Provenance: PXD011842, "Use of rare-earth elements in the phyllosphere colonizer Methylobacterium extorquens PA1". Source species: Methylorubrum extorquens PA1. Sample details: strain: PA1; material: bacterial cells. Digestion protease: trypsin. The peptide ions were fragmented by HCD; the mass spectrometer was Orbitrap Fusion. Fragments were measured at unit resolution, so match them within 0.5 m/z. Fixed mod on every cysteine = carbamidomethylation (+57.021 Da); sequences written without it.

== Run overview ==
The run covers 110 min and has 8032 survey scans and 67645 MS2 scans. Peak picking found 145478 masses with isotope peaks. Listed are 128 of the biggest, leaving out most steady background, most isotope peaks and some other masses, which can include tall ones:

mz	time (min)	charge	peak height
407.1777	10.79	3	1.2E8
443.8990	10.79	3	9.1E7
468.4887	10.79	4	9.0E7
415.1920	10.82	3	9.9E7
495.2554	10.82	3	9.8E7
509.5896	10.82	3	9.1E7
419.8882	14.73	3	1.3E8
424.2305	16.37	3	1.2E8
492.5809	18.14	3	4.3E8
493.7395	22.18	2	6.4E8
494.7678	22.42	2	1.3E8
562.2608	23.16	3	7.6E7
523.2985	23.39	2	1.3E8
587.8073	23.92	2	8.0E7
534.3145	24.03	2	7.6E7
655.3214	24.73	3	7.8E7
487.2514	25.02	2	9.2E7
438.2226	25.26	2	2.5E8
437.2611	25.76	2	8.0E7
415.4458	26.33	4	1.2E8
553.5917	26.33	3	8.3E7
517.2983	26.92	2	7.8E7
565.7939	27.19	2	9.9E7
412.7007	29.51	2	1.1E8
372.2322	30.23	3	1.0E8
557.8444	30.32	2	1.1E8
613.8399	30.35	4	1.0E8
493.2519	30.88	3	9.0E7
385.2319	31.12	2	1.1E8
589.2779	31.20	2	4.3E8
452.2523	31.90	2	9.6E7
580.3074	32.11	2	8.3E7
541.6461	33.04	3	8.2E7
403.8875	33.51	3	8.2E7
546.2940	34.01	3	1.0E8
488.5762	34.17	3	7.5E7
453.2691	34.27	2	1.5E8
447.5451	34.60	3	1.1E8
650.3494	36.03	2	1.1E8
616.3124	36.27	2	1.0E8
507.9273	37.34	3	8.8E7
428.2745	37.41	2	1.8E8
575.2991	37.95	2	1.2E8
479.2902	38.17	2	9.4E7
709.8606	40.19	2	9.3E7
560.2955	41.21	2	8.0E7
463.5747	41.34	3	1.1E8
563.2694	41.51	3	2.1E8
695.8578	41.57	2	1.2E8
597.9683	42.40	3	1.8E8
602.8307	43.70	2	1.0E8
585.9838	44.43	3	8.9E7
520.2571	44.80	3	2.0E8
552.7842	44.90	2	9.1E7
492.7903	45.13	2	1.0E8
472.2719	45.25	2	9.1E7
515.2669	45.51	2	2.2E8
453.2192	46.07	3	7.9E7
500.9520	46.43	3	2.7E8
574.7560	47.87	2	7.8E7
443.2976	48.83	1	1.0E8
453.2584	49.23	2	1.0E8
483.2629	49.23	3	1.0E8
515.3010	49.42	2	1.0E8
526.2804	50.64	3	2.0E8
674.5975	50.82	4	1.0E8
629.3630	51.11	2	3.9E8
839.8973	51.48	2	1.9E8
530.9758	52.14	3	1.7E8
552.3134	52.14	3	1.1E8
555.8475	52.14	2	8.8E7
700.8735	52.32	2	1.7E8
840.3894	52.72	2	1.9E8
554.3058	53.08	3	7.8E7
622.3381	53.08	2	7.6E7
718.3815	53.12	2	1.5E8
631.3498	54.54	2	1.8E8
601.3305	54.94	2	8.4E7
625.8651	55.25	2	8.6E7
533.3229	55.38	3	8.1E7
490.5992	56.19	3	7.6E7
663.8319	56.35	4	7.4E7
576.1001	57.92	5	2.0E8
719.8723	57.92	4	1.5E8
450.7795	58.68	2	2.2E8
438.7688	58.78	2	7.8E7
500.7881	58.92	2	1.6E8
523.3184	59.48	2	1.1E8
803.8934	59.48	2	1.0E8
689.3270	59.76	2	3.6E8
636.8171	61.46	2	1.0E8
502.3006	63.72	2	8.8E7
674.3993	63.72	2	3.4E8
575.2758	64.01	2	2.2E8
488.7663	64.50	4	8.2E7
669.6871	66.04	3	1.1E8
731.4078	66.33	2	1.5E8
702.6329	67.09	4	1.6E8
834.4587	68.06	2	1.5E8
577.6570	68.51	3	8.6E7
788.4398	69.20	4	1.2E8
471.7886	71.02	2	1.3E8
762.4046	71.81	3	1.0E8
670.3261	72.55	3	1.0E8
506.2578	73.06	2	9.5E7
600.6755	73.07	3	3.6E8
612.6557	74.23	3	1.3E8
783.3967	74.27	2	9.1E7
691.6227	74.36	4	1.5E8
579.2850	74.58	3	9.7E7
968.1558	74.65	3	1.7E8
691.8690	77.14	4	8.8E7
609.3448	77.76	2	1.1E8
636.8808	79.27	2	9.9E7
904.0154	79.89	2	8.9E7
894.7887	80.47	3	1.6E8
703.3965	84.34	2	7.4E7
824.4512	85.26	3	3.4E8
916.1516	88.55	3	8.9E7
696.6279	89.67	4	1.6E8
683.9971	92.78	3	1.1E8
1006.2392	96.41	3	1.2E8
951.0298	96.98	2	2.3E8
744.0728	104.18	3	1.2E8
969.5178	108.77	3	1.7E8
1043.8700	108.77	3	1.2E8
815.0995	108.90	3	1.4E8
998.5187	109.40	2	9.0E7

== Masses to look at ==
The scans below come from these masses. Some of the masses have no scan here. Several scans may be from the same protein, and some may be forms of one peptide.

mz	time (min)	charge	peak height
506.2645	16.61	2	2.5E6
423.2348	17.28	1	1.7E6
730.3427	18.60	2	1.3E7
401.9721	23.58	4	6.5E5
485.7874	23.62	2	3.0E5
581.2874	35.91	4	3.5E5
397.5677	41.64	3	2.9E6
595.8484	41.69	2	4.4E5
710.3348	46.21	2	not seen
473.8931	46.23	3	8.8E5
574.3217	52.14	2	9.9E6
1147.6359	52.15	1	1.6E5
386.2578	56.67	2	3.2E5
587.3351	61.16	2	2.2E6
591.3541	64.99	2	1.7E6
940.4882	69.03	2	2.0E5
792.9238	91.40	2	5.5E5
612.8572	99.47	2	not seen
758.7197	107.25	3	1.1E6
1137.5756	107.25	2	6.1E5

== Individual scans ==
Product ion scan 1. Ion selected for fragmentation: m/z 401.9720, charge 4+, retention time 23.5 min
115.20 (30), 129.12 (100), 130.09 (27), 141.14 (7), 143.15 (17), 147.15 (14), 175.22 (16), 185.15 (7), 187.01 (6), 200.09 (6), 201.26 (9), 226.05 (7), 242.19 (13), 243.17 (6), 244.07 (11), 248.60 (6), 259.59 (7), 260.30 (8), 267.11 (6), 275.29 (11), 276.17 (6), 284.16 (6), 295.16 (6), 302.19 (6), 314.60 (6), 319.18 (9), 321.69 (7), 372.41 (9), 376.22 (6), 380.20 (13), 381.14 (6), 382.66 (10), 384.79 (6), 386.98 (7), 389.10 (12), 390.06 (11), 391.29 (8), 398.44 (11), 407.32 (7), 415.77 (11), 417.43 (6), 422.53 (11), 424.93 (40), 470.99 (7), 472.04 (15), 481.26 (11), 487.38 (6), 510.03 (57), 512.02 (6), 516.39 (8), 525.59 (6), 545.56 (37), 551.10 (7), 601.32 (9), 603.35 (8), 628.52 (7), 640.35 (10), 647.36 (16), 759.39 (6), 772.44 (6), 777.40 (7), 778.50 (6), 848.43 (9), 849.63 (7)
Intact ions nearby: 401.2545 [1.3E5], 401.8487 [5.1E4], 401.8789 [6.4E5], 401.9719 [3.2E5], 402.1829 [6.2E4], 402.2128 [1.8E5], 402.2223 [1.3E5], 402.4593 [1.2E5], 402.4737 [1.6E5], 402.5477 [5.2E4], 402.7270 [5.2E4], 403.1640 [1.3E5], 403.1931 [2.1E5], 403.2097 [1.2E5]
Peptide call: no confident match

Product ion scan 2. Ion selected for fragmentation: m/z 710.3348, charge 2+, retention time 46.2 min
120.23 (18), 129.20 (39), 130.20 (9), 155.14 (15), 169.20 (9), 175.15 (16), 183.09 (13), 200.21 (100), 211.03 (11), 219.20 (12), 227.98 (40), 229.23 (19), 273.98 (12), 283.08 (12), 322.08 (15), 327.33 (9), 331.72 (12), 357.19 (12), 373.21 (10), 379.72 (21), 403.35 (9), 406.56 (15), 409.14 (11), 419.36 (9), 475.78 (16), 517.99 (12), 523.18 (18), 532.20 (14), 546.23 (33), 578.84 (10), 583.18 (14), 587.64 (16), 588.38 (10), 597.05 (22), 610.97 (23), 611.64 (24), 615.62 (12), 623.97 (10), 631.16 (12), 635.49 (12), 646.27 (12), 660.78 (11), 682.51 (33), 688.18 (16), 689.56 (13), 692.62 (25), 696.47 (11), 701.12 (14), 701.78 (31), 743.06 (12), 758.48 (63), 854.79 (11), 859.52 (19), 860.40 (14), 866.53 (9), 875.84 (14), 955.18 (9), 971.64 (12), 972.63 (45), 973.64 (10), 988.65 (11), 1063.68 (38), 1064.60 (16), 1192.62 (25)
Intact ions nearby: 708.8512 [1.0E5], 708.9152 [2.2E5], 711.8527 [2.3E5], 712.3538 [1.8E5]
Peptide call: NLEGFTPDHSFR
P(correct): 0.99
From: Cysteine synthase A (KEC54_08120, A0AAX3WJ01, Methylorubrum extorquens)
Identified fragments: {"200.21": "a2+", "758.48": "y6+", "1063.68": "y9+", "546.23": "y4+", "701.78": "parent-H2O++", "1192.62": "y10+", "597.05": "y10++", "379.72": "y6++", "859.52": "y7+", "120.23": "F immonium", "175.15": "y1+", "1064.60": "y9+ M+1", "860.40": "y7+ M+1", "357.19": "b3+"}

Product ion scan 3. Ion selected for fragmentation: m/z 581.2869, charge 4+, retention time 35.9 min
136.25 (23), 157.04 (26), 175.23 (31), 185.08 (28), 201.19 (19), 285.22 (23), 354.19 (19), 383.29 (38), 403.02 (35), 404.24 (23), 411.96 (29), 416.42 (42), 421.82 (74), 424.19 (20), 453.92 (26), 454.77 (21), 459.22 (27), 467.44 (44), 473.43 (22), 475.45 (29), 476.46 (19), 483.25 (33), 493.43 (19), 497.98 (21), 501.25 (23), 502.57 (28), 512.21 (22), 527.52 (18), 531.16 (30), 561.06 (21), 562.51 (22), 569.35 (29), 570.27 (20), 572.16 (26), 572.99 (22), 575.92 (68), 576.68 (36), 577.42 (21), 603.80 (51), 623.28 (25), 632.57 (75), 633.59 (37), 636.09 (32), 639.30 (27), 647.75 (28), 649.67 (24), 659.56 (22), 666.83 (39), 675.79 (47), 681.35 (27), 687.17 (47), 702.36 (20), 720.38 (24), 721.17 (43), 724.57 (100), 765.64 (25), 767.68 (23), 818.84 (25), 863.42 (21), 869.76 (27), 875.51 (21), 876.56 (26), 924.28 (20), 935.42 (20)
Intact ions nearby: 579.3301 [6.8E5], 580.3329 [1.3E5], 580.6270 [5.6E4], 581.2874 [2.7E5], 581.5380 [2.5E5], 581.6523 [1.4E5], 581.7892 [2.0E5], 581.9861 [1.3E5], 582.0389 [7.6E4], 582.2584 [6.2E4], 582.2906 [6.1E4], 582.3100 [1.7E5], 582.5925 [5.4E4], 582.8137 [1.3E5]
Peptide call: YTVHWTSPSGPSKEPHDLGAR
P(correct): 0.99
From: Uncharacterized protein (BK022_04890, A0A1S1P8R9, Methylorubrum extorquens)
Identified fragments: {"724.57": "y14++", "632.57": "y12++", "603.80": "y11++", "687.17": "b5+", "675.79": "y13++", "416.42": "y4+", "383.29": "y7++", "403.02": "y11+++", "483.25": "y14+++ or b4-H2O+", "175.23": "y1+", "531.16": "y5+", "157.04": "y1-H2O+", "818.84": "y16++ or b15-H2O++", "285.22": "y3-H2O+", "501.25": "b4+", "875.51": "b7+"}

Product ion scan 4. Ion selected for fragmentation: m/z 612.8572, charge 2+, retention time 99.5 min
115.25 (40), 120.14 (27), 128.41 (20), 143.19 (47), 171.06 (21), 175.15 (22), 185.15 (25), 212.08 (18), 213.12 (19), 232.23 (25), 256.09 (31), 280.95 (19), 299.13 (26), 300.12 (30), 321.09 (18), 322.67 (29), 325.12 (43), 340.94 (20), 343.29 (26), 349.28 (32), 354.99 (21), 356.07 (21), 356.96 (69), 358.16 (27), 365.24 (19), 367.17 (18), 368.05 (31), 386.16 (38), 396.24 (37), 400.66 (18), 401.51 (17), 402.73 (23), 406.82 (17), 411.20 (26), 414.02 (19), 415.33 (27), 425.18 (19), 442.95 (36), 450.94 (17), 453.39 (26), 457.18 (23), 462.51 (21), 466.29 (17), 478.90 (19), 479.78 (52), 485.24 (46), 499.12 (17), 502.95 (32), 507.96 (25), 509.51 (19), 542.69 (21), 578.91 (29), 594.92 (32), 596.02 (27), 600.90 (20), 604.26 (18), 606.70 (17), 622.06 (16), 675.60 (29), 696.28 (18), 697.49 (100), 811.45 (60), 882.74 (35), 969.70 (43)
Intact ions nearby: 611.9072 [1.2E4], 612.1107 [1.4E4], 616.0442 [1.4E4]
Peptide call: (carb)-VIDRVGGAAPVK
P(correct): 0.55
From: Two-component flagellar sigma-54 dependent transcriptional regulator, Fis family (flbD, A0A2N9AKT6, Methylorubrum extorquens), if the peptide is right
Identified fragments: {"811.45": "b8+", "143.19": "b1+", "485.24": "y5+", "969.70": "y10+", "115.25": "a1+", "396.24": "y4-H2O+", "882.74": "b9+", "256.09": "b2+", "343.29": "y3+ or a3+"}

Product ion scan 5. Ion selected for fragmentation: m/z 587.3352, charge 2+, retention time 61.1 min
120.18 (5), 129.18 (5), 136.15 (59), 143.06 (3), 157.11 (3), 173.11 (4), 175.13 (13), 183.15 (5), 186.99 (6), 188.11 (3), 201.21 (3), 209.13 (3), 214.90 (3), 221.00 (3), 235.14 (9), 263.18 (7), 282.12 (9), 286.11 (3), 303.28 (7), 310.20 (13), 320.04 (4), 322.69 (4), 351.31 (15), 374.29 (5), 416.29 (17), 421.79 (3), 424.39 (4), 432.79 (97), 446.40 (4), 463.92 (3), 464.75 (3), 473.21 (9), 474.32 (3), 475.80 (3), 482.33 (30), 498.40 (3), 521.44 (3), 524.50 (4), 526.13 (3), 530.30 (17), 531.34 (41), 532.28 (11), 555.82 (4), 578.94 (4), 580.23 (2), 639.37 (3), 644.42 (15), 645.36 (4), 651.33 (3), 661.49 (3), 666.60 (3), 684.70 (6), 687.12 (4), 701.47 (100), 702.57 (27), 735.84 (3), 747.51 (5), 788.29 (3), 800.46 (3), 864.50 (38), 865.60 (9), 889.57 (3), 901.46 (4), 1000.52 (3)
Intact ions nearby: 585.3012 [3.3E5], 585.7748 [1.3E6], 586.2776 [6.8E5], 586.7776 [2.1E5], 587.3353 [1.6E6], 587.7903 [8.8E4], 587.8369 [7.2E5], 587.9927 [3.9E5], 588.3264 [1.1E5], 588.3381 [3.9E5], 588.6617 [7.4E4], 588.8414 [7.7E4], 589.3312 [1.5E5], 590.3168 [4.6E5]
Peptide call: (pyro)-QVVYGIDIKR
P(correct): 0.99
From: 3-hydroxydecanoyl-[acyl-carrier-protein] dehydratase (fabA, A0A1S1P7Z1, Methylorubrum extorquens)
Identified fragments: {"701.47": "y6+", "432.79": "y7++", "136.15": "Y immonium", "531.34": "y4+", "864.50": "y7+", "482.33": "y8++", "702.57": "y6+ M+1", "416.29": "y3+", "530.30": "b5+", "351.31": "y6++", "644.42": "y5+", "175.13": "y1+", "310.20": "b3+", "532.28": "y4+ M+1", "865.60": "y7+ M+1", "282.12": "a3+", "473.21": "b4+", "303.28": "y2+", "183.15": "a2+", "645.36": "y5+ M+1", "322.69": "y5++", "286.11": "y2-NH3+", "157.11": "y1-H2O+", "474.32": "b4+ M+1"}

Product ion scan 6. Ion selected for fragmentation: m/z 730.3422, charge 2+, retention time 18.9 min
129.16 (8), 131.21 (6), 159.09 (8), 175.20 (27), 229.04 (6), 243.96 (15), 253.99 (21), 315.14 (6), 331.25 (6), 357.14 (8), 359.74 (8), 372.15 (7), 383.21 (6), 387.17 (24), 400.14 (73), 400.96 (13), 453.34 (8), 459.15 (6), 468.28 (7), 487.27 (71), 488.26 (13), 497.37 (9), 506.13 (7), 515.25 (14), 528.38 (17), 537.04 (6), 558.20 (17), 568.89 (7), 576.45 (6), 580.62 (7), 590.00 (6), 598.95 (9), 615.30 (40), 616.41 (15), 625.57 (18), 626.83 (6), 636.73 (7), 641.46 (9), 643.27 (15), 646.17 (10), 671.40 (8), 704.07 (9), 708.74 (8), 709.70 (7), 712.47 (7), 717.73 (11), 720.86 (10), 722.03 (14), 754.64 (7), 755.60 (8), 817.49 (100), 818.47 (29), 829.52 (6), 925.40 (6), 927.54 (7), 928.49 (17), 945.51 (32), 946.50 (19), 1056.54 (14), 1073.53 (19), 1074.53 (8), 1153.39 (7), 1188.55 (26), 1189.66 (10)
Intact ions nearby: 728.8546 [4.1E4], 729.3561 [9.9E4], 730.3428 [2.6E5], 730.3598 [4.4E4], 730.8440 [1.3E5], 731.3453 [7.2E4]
Peptide call: ASLDQQSDGASPQR
P(correct): 0.99
From: 3-hydroxydecanoyl-[acyl-carrier-protein] dehydratase (fabA, A0A1S1P7Z1, Methylorubrum extorquens)
Identified fragments: {"817.49": "y8+", "400.14": "y3+", "487.27": "y4+", "615.30": "y6+", "945.51": "y9+", "818.47": "y8+ M+1", "175.20": "y1+", "1188.55": "y11+", "387.17": "b4+", "946.50": "y9+ M+1", "1073.53": "y10+", "558.20": "y5+", "528.38": "y10-H2O++", "928.49": "y9-NH3+", "616.41": "y6+ M+1", "643.27": "b6+", "515.25": "b5+", "1056.54": "y10-NH3+", "488.26": "y4+ M+1", "400.96": "y3+ M+1", "1189.66": "y11+ M+1", "497.37": "b5-H2O+", "1074.53": "y10+ M+1", "159.09": "b2+", "927.54": "y9-H2O+", "383.21": "y3-NH3+", "131.21": "a2+"}

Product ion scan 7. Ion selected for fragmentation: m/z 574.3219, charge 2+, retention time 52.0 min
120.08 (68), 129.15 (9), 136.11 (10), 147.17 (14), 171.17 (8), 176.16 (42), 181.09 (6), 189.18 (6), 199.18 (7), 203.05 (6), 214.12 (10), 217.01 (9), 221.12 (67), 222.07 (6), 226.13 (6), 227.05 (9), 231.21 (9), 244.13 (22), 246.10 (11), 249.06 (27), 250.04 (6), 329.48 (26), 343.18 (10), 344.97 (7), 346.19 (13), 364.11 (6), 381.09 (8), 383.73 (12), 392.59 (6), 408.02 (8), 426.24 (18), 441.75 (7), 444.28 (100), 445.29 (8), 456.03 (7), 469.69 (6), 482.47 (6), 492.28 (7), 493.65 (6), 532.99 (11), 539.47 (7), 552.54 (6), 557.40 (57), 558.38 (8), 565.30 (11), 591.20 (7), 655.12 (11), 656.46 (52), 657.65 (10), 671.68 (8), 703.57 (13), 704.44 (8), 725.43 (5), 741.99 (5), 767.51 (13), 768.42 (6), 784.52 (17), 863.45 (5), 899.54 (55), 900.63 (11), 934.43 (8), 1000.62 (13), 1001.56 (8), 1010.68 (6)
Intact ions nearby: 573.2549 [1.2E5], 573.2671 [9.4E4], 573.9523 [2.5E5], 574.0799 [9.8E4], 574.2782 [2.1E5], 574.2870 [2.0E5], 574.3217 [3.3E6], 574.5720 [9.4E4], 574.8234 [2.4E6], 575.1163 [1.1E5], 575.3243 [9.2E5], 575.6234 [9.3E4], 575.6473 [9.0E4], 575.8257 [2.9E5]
Peptide call: FTDQVLPTVK
P(correct): 0.99
From: 3-hydroxydecanoyl-[acyl-carrier-protein] dehydratase (fabA, A0A1S1P7Z1, Methylorubrum extorquens)
Identified fragments: {"444.28": "y4+", "221.12": "a2+", "557.40": "y5+", "899.54": "y8+", "656.46": "y6+", "249.06": "b2+", "426.24": "y4-H2O+", "784.52": "y7+", "147.17": "y1+", "346.19": "b3-H2O+", "1000.62": "y9+", "767.51": "y7-NH3+", "383.73": "y7-H2O++", "246.10": "y2+", "900.63": "y8+ M+1", "565.30": "parent-H2O++", "657.65": "y6+ M+1", "231.21": "b2-H2O+", "129.15": "y1-H2O+", "445.29": "y4+ M+1", "558.38": "y5+ M+1", "1001.56": "b9+", "539.47": "y5-H2O+", "492.28": "b4+", "591.20": "b5+", "768.42": "y7-NH3+ M+1", "364.11": "b3+"}

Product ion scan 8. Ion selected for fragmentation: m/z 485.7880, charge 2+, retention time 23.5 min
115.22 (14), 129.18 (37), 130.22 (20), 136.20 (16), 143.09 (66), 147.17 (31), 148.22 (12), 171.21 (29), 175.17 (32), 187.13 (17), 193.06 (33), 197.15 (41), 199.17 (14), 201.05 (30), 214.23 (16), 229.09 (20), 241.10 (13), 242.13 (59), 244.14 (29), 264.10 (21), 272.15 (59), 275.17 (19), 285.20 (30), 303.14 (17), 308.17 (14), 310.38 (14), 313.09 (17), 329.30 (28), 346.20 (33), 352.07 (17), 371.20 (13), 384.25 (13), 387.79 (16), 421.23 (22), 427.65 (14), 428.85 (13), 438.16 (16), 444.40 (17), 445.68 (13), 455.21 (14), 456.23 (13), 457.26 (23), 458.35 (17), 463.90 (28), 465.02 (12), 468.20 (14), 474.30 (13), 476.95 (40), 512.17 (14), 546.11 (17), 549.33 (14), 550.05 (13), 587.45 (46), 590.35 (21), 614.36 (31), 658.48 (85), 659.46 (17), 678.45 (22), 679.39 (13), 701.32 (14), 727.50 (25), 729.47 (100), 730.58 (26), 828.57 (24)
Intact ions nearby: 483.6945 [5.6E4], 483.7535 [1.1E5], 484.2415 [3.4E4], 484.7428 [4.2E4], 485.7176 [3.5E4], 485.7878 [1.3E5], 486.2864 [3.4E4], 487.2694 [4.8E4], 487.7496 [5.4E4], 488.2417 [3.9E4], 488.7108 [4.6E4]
Peptide call: AAVAAIQAGAK
P(correct): 0.99
From: Two-component flagellar sigma-54 dependent transcriptional regulator, Fis family (flbD, A0A2N9AKT6, Methylorubrum extorquens)
Identified fragments: {"729.47": "y8+", "658.48": "y7+", "143.09": "b2+", "242.13": "b3+", "587.45": "y6+", "476.95": "parent-H2O++", "129.18": "y1-H2O+", "346.20": "y4+", "147.17": "y1+", "285.20": "a4+", "730.58": "y8+ M+1", "828.57": "y9+", "457.26": "y5-NH3+", "678.45": "b8-H2O+", "275.17": "y3+", "313.09": "b4+", "659.46": "y7+ M+1", "214.23": "a3+", "115.22": "a2+", "384.25": "b5+", "474.30": "y5+"}

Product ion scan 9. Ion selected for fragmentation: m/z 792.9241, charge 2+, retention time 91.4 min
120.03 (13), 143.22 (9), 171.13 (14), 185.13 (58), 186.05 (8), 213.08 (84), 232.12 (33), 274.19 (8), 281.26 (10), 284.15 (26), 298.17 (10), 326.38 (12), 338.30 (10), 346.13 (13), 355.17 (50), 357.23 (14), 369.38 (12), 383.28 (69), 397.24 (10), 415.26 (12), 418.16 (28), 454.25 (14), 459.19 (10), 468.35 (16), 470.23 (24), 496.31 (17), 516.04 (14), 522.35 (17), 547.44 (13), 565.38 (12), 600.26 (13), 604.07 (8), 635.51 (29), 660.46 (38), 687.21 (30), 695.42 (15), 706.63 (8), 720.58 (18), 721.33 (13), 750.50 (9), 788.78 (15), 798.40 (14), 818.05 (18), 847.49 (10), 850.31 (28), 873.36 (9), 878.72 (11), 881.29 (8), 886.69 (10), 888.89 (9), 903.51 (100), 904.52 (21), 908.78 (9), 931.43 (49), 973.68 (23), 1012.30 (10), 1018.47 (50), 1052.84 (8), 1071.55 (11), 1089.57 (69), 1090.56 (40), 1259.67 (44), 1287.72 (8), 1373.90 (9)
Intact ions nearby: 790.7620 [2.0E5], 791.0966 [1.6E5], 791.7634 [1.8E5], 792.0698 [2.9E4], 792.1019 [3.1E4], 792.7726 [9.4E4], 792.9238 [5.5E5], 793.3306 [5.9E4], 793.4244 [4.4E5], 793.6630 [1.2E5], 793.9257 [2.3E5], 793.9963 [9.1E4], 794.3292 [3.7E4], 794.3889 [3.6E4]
Peptide call: LVLGIADGWLEADGR
P(correct): 0.99
From: 3-hydroxydecanoyl-[acyl-carrier-protein] dehydratase (fabA, A0A1S1P7Z1, Methylorubrum extorquens)
Identified fragments: {"903.51": "y8+", "213.08": "b2+", "383.28": "b4+", "1089.57": "y10+", "185.13": "a2+", "1018.47": "y9+", "1259.67": "y12+", "1090.56": "y10+ M+1", "660.46": "y6+", "232.12": "y2+", "418.16": "y4+", "904.52": "y8+ M+1", "496.31": "b5+", "468.35": "a5+", "547.44": "y5+", "721.33": "b8-H2O+", "326.38": "b3+", "1071.55": "y10-H2O+", "298.17": "a3+"}

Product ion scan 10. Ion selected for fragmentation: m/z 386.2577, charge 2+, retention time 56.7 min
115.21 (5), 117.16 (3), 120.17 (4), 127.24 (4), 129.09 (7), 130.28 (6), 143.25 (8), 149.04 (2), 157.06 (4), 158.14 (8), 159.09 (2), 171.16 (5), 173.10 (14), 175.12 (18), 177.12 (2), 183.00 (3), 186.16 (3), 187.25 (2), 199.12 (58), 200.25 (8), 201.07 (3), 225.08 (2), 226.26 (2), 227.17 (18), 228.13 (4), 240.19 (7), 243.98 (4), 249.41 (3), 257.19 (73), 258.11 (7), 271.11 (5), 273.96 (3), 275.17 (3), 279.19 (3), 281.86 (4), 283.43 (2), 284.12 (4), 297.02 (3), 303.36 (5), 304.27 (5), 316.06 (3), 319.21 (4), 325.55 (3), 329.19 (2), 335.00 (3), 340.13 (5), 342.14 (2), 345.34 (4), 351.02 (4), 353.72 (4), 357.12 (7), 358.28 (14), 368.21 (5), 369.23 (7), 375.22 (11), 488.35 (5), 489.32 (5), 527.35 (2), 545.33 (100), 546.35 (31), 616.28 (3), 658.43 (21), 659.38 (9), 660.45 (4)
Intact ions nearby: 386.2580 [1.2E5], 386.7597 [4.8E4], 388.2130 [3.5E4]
Peptide call: ILGISIR
P(correct): 0.95
Could also be: LIGLSLR, 0.05
Mass alone cannot separate the I and L versions.
From: Two-component flagellar sigma-54 dependent transcriptional regulator, Fis family (flbD, A0A2N9AKT6, Methylorubrum extorquens)
Identified fragments (best match): {"545.33": "y5+", "199.12": "a2+", "546.35": "y5+ M+1", "658.43": "y6+", "227.17": "b2+", "175.12": "y1+", "358.28": "y3-NH3+", "375.22": "y3+", "659.38": "y6+ M+1", "158.14": "y1-NH3+", "488.35": "y4+", "284.12": "b3+", "157.06": "y1-H2O+", "527.35": "y5-H2O+"}

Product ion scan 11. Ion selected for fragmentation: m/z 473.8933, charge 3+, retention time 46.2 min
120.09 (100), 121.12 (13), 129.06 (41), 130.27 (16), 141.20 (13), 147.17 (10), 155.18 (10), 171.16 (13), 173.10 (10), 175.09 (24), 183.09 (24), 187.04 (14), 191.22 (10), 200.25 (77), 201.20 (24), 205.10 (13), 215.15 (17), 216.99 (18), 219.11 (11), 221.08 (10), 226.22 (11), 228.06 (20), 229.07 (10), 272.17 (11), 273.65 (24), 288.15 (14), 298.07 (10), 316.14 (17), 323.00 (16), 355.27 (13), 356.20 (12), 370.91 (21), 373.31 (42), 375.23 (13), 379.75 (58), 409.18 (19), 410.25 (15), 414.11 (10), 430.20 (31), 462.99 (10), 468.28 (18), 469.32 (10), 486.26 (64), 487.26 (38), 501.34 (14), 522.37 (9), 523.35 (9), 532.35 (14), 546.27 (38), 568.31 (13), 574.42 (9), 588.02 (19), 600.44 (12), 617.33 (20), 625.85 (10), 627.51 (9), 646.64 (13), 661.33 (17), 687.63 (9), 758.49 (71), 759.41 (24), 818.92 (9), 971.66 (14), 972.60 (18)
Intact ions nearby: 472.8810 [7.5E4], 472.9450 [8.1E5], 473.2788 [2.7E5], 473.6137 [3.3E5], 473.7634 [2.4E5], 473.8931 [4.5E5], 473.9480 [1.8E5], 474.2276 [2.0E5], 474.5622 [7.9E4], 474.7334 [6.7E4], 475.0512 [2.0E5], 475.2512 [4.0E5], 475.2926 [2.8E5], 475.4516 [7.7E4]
Same neutral mass as scan 2, at another charge and at about the same time. Recurring here: that scan's y1+, y4+, y6+ and y6++.
Peptide call: NLEGFTPDHSFR
P(correct): 0.99
From: Cysteine synthase A (KEC54_08120, A0AAX3WJ01, Methylorubrum extorquens)
Identified fragments: {"120.09": "F immonium", "200.25": "a2+", "758.49": "y6+", "379.75": "y6++", "546.27": "y4+", "430.20": "y7++", "273.65": "y4++", "175.09": "y1+", "228.06": "b2+", "409.18": "y3+", "661.33": "y5+", "532.35": "y9++", "205.10": "y3++", "414.11": "b4+"}

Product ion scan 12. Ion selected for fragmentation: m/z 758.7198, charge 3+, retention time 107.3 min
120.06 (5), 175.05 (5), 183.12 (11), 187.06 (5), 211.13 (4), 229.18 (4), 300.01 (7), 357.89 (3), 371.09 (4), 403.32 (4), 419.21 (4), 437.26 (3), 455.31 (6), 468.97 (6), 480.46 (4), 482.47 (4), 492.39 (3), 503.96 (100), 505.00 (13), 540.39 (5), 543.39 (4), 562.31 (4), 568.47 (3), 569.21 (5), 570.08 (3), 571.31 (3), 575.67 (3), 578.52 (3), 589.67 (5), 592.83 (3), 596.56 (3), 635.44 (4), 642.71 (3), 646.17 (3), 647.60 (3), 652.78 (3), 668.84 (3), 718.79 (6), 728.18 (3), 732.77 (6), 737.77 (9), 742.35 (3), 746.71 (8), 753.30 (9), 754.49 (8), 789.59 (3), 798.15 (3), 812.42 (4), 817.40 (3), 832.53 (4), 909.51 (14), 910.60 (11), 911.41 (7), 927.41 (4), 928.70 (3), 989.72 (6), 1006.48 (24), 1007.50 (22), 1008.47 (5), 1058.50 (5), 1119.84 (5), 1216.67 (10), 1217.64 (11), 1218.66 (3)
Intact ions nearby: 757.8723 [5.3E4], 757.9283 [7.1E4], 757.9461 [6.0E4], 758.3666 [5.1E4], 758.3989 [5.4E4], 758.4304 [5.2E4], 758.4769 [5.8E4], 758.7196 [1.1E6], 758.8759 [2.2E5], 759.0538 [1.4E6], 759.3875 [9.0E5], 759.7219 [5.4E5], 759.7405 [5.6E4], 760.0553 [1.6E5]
Peptide call: GELFGAGNAQLPLPPMLMFDR
P(correct): 0.99
From: 3-hydroxydecanoyl-[acyl-carrier-protein] dehydratase (fabA, A0A1S1P7Z1, Methylorubrum extorquens)
Identified fragments: {"503.96": "y8++ or b5+", "1006.48": "y8+", "909.51": "y7+", "1216.67": "y10+", "300.01": "b3+", "120.06": "F immonium", "187.06": "b2+", "175.05": "y1+", "1058.50": "b11+", "927.41": "b10-H2O+", "812.42": "y6+", "578.52": "b12++", "437.26": "y3+", "817.40": "b9+"}

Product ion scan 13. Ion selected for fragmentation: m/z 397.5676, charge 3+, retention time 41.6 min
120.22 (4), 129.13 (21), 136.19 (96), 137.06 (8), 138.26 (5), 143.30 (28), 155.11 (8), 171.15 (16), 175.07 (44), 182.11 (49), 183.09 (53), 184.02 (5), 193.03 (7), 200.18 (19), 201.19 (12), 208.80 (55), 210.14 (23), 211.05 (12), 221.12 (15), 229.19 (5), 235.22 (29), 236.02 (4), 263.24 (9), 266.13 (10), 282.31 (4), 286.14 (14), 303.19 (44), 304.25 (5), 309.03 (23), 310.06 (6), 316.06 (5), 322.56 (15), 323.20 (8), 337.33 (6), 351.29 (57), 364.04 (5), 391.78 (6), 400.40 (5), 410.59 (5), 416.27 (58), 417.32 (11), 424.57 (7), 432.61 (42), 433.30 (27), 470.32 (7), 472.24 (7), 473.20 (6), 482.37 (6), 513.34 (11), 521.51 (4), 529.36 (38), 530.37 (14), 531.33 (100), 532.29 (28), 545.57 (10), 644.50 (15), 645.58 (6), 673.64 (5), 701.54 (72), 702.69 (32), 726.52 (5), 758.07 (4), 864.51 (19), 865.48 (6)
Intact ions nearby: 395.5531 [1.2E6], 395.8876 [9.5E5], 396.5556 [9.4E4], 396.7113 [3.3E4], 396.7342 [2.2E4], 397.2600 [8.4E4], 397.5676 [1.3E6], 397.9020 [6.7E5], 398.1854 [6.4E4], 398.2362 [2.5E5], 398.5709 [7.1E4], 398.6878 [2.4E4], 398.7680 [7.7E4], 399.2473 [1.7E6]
Against scan 5, this peptide measures about 17.03 Da heavier. The peaks in common include scan 5's y3+, y4+, y5+, y6+, y6++, y7+, y7++ and y8++.
Peptide call: QVVYGIDIKR
P(correct): 0.99
From: 3-hydroxydecanoyl-[acyl-carrier-protein] dehydratase (fabA, A0A1S1P7Z1, Methylorubrum extorquens)
Identified fragments: {"531.33": "y4+", "136.19": "Y immonium", "701.54": "y6+", "416.27": "y3+", "351.29": "y6++", "208.80": "y3++", "175.07": "y1+", "303.19": "y2+", "432.61": "y7++", "702.69": "y6+ M+1", "532.29": "y4+ M+1", "210.14": "b2-H2O+", "864.51": "y7+", "200.18": "a2+", "644.50": "y5+", "286.14": "y2-NH3+", "417.32": "y3+ M+1", "513.34": "y4-H2O+", "266.13": "y4++", "472.24": "b4-H2O+", "482.37": "y8++", "645.58": "y5+ M+1", "865.48": "y7+ M+1"}

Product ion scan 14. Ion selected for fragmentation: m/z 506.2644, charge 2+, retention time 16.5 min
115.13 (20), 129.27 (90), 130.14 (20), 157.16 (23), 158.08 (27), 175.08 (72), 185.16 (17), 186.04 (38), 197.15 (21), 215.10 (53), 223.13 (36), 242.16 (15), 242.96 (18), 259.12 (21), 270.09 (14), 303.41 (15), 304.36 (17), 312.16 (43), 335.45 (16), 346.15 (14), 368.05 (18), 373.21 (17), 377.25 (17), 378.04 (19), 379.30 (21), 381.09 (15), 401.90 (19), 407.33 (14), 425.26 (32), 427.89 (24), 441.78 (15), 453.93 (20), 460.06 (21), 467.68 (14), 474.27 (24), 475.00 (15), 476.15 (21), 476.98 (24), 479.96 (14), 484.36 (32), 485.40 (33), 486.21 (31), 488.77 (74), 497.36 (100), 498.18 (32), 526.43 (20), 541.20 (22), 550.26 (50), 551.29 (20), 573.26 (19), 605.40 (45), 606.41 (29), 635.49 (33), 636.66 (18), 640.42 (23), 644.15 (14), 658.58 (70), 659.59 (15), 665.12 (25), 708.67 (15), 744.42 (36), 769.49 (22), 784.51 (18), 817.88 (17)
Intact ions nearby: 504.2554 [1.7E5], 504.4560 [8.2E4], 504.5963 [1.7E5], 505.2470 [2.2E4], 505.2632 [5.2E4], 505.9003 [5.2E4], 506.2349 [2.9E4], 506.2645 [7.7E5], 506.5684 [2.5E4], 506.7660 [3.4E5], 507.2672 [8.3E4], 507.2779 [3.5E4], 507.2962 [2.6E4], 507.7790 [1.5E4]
Peptide call: ELENTIHR
P(correct): 0.99
From: Two-component flagellar sigma-54 dependent transcriptional regulator, Fis family (flbD, A0A2N9AKT6, Methylorubrum extorquens)
Identified fragments: {"497.36": "parent-H2O++", "175.08": "y1+", "215.10": "a2+", "312.16": "y2+", "425.26": "y3+", "158.08": "y1-NH3+", "157.16": "y1-H2O+", "640.42": "y5+", "769.49": "y6+", "526.43": "y4+", "242.96": "b2+", "441.78": "y7++", "407.33": "y3-H2O+"}

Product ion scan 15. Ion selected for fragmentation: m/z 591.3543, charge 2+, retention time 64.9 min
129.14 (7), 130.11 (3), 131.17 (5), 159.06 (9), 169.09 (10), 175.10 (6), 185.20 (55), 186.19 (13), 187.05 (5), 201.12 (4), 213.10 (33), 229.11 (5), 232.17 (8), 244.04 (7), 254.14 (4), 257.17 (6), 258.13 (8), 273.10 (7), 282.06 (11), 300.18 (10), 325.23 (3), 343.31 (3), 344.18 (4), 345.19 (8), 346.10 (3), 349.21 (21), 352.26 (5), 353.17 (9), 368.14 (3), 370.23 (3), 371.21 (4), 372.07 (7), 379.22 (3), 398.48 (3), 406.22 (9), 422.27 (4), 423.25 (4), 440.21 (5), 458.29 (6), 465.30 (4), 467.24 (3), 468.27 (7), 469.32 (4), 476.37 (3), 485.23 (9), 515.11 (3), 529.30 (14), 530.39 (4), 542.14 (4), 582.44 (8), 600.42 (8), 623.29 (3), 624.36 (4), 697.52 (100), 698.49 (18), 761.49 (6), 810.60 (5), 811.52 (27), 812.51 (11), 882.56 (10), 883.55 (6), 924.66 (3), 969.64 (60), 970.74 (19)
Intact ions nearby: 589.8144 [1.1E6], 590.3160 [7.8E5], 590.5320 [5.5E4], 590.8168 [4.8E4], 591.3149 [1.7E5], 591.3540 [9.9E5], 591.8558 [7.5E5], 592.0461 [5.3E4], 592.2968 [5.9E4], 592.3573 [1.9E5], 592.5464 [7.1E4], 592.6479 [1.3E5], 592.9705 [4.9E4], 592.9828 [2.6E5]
Peptide call: VIDRVGGAAPVK
P(correct): 0.98
From: Two-component flagellar sigma-54 dependent transcriptional regulator, Fis family (flbD, A0A2N9AKT6, Methylorubrum extorquens)
Identified fragments: {"697.52": "b7+", "969.64": "y10+", "185.20": "a2+", "213.10": "b2+", "811.52": "a9+", "970.74": "y10+ M+1", "300.18": "a3+", "485.23": "y5+", "468.27": "y5-NH3+", "129.14": "y1-H2O+", "343.31": "y3+", "325.23": "y3-H2O+"}

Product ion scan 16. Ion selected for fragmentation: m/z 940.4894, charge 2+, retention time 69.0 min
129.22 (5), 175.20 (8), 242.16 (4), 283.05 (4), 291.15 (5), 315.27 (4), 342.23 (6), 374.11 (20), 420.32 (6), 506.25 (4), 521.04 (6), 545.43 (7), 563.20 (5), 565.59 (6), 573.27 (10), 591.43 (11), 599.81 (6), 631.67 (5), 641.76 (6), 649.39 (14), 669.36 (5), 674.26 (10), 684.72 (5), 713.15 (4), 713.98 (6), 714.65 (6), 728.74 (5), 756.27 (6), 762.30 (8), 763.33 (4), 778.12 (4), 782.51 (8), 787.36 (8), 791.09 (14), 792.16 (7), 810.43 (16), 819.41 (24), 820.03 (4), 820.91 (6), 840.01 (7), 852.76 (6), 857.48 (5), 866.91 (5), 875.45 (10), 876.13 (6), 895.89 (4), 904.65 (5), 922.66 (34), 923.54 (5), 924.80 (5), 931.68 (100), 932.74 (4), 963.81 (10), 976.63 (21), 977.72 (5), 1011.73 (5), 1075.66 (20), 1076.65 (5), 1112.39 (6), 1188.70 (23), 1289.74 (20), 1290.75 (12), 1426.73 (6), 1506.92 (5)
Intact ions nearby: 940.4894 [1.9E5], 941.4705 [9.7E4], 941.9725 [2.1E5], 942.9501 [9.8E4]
Peptide call: ELGPGHTIVTILCDGAAR
P(correct): 0.99
From: Cysteine synthase A (KEC54_08120, A0AAX3WJ01, Methylorubrum extorquens)
Identified fragments: {"931.68": "parent-H2O++", "819.41": "y16++", "1188.70": "y11+", "976.63": "y9+", "374.11": "y4+", "1075.66": "y10+", "1289.74": "y12+", "810.43": "y16-H2O++", "649.39": "y6+", "791.09": "y15++", "1290.75": "y12+ M+1", "591.43": "b6+", "674.26": "b7-H2O+", "573.27": "b6-H2O+", "875.45": "y8+", "762.30": "y7+", "175.20": "y1+", "787.36": "b8-H2O+", "876.13": "y17++", "713.98": "y13++", "1426.73": "y13+", "1076.65": "y10+ M+1", "1506.92": "b14+", "904.65": "b9+", "977.72": "y9+ M+1", "857.48": "y8-H2O+", "763.33": "y7+ M+1"}

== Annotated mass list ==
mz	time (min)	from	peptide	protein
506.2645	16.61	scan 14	ELENTIHR	flbD
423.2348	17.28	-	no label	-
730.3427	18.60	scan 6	ASLDQQSDGASPQR	fabA
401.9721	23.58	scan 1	no label	-
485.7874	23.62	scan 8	AAVAAIQAGAK	flbD
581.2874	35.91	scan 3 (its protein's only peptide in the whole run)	YTVHWTSPSGPSKEPHDLGAR	Uncharacterized protein (A0A1S1P8R9) (rests on one peptide)
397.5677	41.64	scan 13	QVVYGIDIKR	fabA
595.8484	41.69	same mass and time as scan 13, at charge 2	QVVYGIDIKR	fabA
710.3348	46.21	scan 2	NLEGFTPDHSFR	Cysteine synthase A (A0AAX3WJ01)
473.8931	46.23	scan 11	NLEGFTPDHSFR	Cysteine synthase A (A0AAX3WJ01)
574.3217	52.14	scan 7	FTDQVLPTVK	fabA
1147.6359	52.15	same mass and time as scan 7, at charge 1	FTDQVLPTVK	fabA
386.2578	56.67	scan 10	ILGISIR	flbD
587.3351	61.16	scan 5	(pyro)-QVVYGIDIKR	fabA
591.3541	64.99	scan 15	VIDRVGGAAPVK	flbD
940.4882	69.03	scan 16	ELGPGHTIVTILCDGAAR	Cysteine synthase A (A0AAX3WJ01)
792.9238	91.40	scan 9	LVLGIADGWLEADGR	fabA
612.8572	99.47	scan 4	(carb)-VIDRVGGAAPVK (uncertain)	flbD, if the peptide is right
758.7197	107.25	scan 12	GELFGAGNAQLPLPPMLMFDR	fabA
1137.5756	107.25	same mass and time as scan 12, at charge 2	GELFGAGNAQLPLPPMLMFDR	fabA

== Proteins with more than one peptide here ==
- Scans 2, 11 and 16: 2 peptides of Cysteine synthase A (KEC54_08120, A0AAX3WJ01, Methylorubrum extorquens). These scans cover residues 248-259 and 297-314 of its 348 residues.
- Scans 5, 6, 7, 9, 12 and 13: 5 peptides of 3-hydroxydecanoyl-[acyl-carrier-protein] dehydratase (fabA, A0A1S1P7Z1, Methylorubrum extorquens). These scans cover residues 2-15, 30-50, 125-144 and 150-164 of its 179 residues.
- Scans 8, 10, 14 and 15: 4 peptides of Two-component flagellar sigma-54 dependent transcriptional regulator, Fis family (flbD, A0A2N9AKT6, Methylorubrum extorquens). These scans cover residues 83-93, 239-250, 338-345 and 422-428 of its 457 residues. Scan 4 may belong here too.